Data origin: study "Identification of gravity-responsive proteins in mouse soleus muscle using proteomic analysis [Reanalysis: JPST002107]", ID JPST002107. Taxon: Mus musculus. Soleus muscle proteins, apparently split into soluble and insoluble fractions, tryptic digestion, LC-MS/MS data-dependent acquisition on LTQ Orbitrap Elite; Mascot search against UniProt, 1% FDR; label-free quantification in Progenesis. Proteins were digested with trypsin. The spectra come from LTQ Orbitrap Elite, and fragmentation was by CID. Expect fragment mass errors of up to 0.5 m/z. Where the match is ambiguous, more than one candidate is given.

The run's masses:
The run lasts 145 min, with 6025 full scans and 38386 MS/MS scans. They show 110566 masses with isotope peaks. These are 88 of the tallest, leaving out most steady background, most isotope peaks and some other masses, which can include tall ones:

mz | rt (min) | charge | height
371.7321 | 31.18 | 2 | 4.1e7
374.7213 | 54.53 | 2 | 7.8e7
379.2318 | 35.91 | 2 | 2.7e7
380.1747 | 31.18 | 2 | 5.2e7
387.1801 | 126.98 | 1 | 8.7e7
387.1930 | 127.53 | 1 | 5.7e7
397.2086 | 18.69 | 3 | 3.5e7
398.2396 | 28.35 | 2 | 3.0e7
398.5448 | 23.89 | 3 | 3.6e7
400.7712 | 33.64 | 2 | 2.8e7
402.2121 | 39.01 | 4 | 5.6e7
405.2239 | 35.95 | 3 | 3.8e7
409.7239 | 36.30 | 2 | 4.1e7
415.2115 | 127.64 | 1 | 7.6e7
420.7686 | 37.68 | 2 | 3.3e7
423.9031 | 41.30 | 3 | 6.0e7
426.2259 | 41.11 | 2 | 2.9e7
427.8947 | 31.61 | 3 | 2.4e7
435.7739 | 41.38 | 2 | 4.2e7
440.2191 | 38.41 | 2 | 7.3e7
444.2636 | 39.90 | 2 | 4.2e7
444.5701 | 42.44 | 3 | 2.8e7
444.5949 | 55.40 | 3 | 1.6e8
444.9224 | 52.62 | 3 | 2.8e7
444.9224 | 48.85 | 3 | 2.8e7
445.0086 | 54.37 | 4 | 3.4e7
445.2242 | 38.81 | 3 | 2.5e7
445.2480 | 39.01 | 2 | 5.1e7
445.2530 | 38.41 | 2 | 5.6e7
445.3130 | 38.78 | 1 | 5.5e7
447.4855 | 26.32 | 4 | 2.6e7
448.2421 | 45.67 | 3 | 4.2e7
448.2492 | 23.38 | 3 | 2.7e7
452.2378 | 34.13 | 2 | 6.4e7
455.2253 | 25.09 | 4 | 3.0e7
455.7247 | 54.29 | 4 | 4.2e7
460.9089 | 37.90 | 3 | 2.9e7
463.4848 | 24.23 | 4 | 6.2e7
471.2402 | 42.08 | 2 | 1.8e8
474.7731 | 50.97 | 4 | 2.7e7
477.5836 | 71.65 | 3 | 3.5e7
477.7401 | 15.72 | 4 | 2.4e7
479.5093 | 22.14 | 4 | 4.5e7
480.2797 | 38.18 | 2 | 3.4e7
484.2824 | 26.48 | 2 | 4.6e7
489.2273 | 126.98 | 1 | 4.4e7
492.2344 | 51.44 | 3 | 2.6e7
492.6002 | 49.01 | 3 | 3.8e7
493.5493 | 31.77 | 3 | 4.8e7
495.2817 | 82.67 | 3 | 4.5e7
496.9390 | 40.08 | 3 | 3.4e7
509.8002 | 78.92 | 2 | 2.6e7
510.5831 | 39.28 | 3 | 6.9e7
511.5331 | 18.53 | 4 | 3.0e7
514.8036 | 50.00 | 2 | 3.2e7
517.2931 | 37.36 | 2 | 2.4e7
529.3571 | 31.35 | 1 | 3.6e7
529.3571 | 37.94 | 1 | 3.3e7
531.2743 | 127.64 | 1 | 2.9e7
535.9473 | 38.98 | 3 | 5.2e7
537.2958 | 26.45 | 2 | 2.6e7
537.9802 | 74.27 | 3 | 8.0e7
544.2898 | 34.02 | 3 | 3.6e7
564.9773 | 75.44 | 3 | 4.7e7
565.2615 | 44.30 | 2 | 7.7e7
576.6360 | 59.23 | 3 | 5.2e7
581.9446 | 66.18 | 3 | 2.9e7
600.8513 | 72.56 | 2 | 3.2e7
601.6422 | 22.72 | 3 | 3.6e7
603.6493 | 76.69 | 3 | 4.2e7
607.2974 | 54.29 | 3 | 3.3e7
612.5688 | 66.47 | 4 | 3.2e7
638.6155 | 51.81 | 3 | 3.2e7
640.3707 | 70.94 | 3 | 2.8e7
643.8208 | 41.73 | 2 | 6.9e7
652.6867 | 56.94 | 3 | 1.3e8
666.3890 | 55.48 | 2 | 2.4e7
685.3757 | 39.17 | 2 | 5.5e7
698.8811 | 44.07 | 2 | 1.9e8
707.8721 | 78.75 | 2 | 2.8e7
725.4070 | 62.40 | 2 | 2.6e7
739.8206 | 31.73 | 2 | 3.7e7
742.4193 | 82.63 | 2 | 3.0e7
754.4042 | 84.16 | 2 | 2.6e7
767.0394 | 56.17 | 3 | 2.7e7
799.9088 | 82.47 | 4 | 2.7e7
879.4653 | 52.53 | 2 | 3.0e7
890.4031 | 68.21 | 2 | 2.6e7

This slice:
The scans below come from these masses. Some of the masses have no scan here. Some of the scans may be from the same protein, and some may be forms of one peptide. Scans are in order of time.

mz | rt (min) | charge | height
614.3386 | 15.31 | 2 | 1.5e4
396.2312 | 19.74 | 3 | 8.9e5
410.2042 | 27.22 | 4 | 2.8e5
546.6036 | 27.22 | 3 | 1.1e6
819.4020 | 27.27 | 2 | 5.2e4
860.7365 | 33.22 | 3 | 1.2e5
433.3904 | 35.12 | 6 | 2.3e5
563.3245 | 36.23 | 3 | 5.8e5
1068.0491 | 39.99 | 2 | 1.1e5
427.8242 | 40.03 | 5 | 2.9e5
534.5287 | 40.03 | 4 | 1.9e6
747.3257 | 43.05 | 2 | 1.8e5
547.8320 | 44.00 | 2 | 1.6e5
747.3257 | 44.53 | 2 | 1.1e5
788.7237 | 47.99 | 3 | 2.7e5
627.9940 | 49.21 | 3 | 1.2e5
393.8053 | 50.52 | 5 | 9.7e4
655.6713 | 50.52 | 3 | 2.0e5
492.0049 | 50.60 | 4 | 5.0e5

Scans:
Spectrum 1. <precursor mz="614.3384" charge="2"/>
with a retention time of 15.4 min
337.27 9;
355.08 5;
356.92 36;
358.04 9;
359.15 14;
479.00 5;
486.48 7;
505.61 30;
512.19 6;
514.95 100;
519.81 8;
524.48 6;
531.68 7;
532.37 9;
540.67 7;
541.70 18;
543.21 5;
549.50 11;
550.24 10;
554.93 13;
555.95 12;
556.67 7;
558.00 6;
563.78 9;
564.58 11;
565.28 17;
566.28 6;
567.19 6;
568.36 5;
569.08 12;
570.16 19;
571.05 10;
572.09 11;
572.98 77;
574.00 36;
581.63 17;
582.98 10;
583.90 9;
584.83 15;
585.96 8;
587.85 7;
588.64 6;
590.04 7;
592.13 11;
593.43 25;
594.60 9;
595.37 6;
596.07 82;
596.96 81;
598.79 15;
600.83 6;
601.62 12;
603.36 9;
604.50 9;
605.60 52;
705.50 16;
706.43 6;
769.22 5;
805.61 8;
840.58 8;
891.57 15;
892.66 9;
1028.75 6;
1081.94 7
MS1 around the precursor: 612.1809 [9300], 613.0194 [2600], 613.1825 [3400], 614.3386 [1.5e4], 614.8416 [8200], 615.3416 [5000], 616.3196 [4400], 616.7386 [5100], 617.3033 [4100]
Peak identities: y6 (705.50), y8 (891.57), y9 (1028.75), y9++ (514.95), b3 (337.27), b8 (840.58), precursor-H2O++ (605.60), y6 isotope (706.43), y8 isotope (892.66)
First choice: AQHSVSTEKIK
Confidence: 90%

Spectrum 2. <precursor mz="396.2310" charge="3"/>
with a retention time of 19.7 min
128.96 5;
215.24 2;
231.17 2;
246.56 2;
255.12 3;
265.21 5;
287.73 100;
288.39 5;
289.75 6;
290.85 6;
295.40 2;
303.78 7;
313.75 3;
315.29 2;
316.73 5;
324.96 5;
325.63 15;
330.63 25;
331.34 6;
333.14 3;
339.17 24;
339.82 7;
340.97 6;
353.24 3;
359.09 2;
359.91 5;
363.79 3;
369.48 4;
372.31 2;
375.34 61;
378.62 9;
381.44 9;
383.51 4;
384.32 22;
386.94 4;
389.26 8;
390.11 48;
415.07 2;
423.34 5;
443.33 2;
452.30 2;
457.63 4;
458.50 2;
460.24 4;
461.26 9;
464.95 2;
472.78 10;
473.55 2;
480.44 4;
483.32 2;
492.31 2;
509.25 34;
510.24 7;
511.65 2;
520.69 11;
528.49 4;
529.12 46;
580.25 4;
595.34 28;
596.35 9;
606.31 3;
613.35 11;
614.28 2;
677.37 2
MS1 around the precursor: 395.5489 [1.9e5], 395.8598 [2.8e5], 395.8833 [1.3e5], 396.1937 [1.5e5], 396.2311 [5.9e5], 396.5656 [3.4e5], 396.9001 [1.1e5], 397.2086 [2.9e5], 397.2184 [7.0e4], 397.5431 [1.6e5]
Peak identities: y2 (333.14), y3 (461.26), y4++ (287.73), y6++ (423.34), y7++ (472.78), y8++ (529.12), b5 (613.35), b5-H2O (595.34), precursor-H2O+++ (390.11), b5-H2O isotope (596.35), b5 isotope (614.28)
First choice: EIVRDIKE(cam)K
Confidence: 55%
Also possible: EIVRDIKEK(cam) - 10%; EIVRDIK(cam)EK - 5%; something unlisted - 30%

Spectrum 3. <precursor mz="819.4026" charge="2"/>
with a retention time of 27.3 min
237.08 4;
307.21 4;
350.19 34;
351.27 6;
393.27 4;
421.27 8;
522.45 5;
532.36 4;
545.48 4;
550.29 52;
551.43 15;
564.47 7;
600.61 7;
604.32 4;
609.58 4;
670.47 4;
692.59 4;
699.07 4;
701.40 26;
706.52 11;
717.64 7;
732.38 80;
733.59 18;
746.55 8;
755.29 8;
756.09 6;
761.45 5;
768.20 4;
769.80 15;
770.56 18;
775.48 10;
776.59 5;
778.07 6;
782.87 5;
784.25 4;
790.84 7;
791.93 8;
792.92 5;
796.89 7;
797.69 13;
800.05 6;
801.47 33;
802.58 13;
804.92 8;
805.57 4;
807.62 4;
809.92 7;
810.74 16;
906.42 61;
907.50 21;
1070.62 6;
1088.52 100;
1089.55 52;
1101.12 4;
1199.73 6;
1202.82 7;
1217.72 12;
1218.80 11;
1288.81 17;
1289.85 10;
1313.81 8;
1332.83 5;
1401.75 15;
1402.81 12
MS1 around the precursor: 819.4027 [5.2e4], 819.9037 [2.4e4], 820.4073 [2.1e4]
Peak identities: y2 (307.21), y6 (732.38), y10 (1088.52), y11 (1217.72), y13 (1401.75), y13++ (701.40), y14++ (769.80), b2 (237.08), b3 (350.19), b4 (421.27), b5 (550.29), b9 (906.42), b14++ (746.55), y10-H2O (1070.62), b5-H2O (532.36), a4 (393.27), a5 (522.45), precursor-H2O++ (810.74), b3 isotope (351.27), b5 isotope (551.43), b9 isotope (907.50), y10 isotope (1089.55), y11 isotope (1218.80), y13 isotope (1402.81)
First choice: VHLAEPSGDPAKEC(cam)K
Confidence: 99%

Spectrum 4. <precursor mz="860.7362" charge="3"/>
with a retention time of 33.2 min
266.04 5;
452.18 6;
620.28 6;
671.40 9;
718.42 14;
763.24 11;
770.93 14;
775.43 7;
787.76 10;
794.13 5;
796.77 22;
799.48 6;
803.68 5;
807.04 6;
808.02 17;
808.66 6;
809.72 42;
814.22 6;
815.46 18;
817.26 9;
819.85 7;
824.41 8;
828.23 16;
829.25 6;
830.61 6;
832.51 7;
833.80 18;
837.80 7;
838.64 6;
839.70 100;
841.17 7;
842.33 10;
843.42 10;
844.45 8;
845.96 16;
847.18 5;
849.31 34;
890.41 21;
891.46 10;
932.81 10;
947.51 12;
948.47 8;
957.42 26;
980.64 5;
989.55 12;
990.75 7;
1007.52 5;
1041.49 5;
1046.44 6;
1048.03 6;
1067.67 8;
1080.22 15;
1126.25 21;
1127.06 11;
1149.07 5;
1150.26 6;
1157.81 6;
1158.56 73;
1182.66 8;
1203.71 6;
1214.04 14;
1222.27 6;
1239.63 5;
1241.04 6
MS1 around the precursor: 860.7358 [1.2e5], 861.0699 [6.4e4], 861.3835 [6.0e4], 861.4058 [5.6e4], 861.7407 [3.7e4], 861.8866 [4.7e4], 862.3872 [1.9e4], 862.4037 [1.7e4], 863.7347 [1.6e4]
Peak identities: none made
First choice: no confident match

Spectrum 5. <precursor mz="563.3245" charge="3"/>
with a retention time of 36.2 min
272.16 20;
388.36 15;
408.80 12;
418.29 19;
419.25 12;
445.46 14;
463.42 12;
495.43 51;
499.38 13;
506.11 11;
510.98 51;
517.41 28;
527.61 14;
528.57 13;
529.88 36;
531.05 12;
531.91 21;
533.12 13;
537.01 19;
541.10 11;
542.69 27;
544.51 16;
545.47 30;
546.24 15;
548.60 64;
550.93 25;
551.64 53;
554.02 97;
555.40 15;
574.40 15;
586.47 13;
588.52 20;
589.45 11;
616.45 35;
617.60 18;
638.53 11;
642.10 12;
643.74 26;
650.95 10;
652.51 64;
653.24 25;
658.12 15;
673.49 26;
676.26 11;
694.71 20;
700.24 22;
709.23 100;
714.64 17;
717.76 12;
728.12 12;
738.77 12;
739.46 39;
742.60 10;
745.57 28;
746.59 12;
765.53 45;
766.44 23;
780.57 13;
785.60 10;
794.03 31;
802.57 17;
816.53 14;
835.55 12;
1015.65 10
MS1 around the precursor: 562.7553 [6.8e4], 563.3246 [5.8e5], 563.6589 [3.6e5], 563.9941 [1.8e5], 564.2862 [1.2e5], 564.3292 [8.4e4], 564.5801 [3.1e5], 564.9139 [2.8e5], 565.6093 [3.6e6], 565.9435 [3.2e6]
Peak identities: y3 (388.36), y4 (517.41), y5 (616.45), y6 (745.57), y7 (816.53), y12++ (652.51), y13++ (709.23), y14++ (765.53), y14+++ (510.98), y15++ (794.03), y15+++ (529.88), b3 (272.16), b7 (714.64), b11++ (537.01), b12++ (586.47), b13++ (650.95), y4-H2O (499.38), y5 isotope (617.60), y6 isotope (746.59)
First choice: TGLIK(cam)GSGTAEVELKK
Confidence: 65%
Also possible: something unlisted - 35%

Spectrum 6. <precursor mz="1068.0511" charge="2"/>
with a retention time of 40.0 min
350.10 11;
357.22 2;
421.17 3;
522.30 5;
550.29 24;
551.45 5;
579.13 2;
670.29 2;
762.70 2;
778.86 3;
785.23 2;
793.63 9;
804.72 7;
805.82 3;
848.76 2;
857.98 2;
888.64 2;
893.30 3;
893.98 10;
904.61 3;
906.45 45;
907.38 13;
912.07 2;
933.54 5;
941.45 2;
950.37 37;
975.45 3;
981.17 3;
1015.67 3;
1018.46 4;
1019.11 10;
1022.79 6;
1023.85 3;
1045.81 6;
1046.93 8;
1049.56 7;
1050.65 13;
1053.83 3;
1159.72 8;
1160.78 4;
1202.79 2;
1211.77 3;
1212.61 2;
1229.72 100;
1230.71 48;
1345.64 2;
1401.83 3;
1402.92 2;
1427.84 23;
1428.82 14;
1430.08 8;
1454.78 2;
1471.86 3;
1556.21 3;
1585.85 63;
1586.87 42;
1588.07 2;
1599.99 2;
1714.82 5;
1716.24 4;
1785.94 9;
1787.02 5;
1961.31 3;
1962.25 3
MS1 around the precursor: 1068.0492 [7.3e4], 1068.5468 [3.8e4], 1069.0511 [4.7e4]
Compared with scan 3, this peptide measures about 497.30 Da heavier. Shared peaks include scan 3's b3, b4, b5 and b9. Shifted by that mass, divided by the ion's charge: scan 3's y6 to 1229.72 (y10 here), y10 to 1585.85 (y14 here), y11 to 1714.82 (y15 here), y13++ to 950.37 (y17++ here).
Peak identities: y7 (933.54), y10 (1229.72), y12 (1401.83), y14 (1585.85), y14++ (793.63), y15 (1714.82), y15++ (857.98), y16 (1785.94), y17++ (950.37), b3 (350.10), b4 (421.17), b5 (550.29), b9 (906.45), b12 (1202.79), y10-H2O (1211.77), y13-NH3 (1471.86), b9-H2O (888.64), a5 (522.30), a10 (975.45), b5 isotope (551.45), b9 isotope (907.38), y10 isotope (1230.71), y12 isotope (1402.92), y14 isotope (1586.87), y16 isotope (1787.02)
First choice: VHLAEPSGDPAKEC(cam)KEIVR
Confidence: 99%

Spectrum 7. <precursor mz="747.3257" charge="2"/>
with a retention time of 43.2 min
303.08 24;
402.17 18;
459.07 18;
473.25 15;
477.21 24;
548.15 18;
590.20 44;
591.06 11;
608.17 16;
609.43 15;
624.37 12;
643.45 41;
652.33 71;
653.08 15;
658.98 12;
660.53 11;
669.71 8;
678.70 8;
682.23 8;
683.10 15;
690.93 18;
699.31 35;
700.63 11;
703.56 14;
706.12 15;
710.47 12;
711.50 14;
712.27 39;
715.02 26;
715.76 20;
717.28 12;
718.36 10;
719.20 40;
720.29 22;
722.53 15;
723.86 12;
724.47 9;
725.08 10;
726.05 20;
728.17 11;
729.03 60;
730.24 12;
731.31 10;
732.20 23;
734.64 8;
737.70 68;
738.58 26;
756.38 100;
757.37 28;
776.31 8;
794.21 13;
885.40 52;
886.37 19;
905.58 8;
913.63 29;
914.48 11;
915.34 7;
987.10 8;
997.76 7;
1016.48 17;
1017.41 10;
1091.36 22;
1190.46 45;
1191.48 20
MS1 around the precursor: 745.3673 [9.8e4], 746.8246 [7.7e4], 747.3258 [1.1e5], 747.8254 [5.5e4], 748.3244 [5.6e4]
Peak identities: y2 (303.08), y3 (402.17), y4 (473.25), y6 (699.31), y7 (756.38), y8 (885.40), y9 (1016.48), y12++ (652.33), y12-H2O++ (643.45), y7 isotope (757.37), y8 isotope (886.37), y9 isotope (1017.41)
First choice: (carb)-M(ox)EGTMEGPEAVQR
Confidence: 50%
Also possible: (carb)-MEGTM(ox)EGPEAVQR - 35%; something unlisted - 15%

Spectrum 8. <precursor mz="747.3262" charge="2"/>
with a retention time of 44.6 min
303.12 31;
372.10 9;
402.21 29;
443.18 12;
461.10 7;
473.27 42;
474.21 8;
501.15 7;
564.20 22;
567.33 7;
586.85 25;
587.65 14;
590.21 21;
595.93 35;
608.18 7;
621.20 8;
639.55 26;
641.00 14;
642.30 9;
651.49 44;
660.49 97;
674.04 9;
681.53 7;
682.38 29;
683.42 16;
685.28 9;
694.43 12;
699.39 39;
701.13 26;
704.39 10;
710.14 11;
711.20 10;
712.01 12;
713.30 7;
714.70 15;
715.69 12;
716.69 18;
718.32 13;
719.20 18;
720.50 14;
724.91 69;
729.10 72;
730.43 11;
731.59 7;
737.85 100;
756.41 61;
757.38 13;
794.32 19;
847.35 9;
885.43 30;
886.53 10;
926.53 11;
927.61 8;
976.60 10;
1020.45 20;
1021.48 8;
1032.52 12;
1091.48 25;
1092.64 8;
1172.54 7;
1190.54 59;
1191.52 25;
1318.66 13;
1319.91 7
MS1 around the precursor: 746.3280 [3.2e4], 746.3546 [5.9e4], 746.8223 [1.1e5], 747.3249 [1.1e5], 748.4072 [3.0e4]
Peak identities: y2 (303.12), y3 (402.21), y4 (473.27), y6 (699.39), y7 (756.41), y8 (885.43), y8++ (443.18), y9 (1032.52), y10++ (567.33), y11 (1190.54), y11++ (595.93), y12++ (660.49), y6-H2O (681.53), y6-NH3 (682.38), y11-H2O (1172.54), precursor-H2O++ (737.85), y4 isotope (474.21), y6-NH3 isotope (683.42), y7 isotope (757.38), y8 isotope (886.53)
First choice: (carb)-MEGTM(ox)EGPEAVQR
Confidence: 80%
Also possible: something unlisted - 20%

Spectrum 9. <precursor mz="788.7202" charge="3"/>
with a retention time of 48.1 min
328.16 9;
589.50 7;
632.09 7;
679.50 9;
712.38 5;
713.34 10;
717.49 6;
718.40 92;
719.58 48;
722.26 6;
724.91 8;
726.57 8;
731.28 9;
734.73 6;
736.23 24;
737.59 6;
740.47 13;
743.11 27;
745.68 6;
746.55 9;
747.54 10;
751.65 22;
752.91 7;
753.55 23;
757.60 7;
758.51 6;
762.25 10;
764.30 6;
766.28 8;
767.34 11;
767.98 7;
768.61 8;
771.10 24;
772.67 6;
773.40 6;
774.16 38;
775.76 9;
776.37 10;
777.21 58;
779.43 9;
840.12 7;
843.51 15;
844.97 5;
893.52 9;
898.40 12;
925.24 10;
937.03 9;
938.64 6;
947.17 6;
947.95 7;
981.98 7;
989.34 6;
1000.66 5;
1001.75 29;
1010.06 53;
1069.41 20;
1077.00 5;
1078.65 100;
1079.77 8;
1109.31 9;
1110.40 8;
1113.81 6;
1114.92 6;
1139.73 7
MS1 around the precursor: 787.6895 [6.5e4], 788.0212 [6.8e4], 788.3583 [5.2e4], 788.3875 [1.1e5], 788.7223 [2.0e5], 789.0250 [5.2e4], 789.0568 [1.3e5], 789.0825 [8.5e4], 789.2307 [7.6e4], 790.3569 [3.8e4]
Peak identities: y6 (679.50), y8 (893.52), y10 (1139.73), y18++ (1010.06), y19++ (1078.65), y20+++ (743.11), b13++ (736.23), b15++ (843.51), y7-H2O (776.37), b3-H2O (328.16)
First choice: HAHGDQ(deam)YKATDFVVDRAGTFK
Confidence: 85%
Also possible: something unlisted - 15%

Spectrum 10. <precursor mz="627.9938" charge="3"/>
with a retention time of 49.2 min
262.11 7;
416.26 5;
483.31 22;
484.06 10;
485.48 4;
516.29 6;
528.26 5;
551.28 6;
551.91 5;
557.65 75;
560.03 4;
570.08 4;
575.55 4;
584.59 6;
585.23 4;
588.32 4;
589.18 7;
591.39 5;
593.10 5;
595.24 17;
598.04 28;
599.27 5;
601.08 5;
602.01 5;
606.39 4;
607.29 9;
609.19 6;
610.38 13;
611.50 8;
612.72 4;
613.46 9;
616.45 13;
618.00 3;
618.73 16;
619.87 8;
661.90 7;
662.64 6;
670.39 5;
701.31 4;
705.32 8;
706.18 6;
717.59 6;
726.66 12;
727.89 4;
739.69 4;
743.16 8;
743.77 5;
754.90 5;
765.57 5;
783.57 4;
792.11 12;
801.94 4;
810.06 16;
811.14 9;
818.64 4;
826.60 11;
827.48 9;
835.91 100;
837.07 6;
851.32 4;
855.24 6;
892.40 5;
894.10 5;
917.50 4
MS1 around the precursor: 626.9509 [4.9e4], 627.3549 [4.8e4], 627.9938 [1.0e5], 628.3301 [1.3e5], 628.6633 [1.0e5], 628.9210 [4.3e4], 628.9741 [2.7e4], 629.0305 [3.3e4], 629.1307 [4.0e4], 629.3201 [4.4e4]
Peak identities: y12++ (726.66), y13++ (792.11), y14++ (835.91), y14+++ (557.65), y15+++ (595.24), b11++ (616.45), y14-H2O++ (826.60), b11-H2O++ (607.29)
First choice: VISMQKGGNMK(cam)EVFTR
Confidence: 35%
Also possible: VISMQKGGNM(cam)KEVFTR - 30%; something unlisted - 35%

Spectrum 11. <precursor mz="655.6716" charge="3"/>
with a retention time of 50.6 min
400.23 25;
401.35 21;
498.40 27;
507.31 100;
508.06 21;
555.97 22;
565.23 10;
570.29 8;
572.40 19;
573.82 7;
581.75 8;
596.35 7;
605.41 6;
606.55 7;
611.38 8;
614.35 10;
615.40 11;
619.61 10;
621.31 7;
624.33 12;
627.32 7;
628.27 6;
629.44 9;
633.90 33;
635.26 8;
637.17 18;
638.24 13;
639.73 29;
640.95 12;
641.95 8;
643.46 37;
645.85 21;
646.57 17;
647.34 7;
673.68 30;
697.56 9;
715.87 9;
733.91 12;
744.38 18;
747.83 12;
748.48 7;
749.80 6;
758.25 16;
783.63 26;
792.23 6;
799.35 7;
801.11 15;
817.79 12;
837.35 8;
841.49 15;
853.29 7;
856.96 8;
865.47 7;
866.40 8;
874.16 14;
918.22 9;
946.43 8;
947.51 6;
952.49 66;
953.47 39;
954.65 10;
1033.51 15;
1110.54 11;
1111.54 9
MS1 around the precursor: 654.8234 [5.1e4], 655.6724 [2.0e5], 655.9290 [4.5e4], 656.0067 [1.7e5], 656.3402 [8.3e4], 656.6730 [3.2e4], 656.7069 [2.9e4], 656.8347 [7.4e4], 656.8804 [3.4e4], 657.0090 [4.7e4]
Peak identities: y3 (400.23), y5 (572.40), y9++ (507.31), y13++ (817.79), y14++ (874.16), b6 (837.35), b7 (952.49), b11++ (697.56), b13++ (783.63), b9-H2O++ (573.82), b7 isotope (953.47)
First choice: FAIYRWDPDKTGDKPR
Confidence: 99%

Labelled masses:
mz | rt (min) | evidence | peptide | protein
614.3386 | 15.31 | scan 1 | AQHSVSTEKIK | Phpt1
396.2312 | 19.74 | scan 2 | EIVRDIKE(cam)K (uncertain) | Acta1 (or a close relative), if the peptide is right
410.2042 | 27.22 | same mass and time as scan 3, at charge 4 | VHLAEPSGDPAKEC(cam)K | Phpt1
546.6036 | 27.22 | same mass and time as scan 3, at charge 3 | VHLAEPSGDPAKEC(cam)K | Phpt1
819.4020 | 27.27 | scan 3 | VHLAEPSGDPAKEC(cam)K | Phpt1
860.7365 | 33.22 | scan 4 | no label | -
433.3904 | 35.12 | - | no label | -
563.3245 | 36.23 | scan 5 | TGLIK(cam)GSGTAEVELKK (uncertain) | Pkm, if the peptide is right
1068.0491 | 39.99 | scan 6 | VHLAEPSGDPAKEC(cam)KEIVR | Phpt1
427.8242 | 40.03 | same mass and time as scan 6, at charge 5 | VHLAEPSGDPAKEC(cam)KEIVR | Phpt1
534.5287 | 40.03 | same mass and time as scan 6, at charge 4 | VHLAEPSGDPAKEC(cam)KEIVR | Phpt1
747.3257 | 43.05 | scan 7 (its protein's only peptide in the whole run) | (carb)-M(ox)EGTMEGPEAVQR (site uncertain) | Ankrd2 (rests on one peptide)
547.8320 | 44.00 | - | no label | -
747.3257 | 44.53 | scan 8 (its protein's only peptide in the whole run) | (carb)-MEGTM(ox)EGPEAVQR (uncertain) | Ankrd2, if the peptide is right (rests on one peptide)
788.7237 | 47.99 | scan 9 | HAHGDQ(deam)YKATDFVVDRAGTFK | Idh2
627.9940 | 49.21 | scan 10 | VISMQKGGNMK(cam)EVFTR (only a guess) | Ckb, if the peptide is right
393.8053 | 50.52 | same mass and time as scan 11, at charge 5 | FAIYRWDPDKTGDKPR | Sdhb
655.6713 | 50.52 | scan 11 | FAIYRWDPDKTGDKPR | Sdhb
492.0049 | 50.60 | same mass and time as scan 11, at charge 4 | FAIYRWDPDKTGDKPR | Sdhb

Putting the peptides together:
- Scans 1, 3 and 6: 3 peptides of 14 kDa phosphohistidine phosphatase (Phpt1, Q9DAK9). These scans cover residues 26-44 and 99-109 of its 124 residues.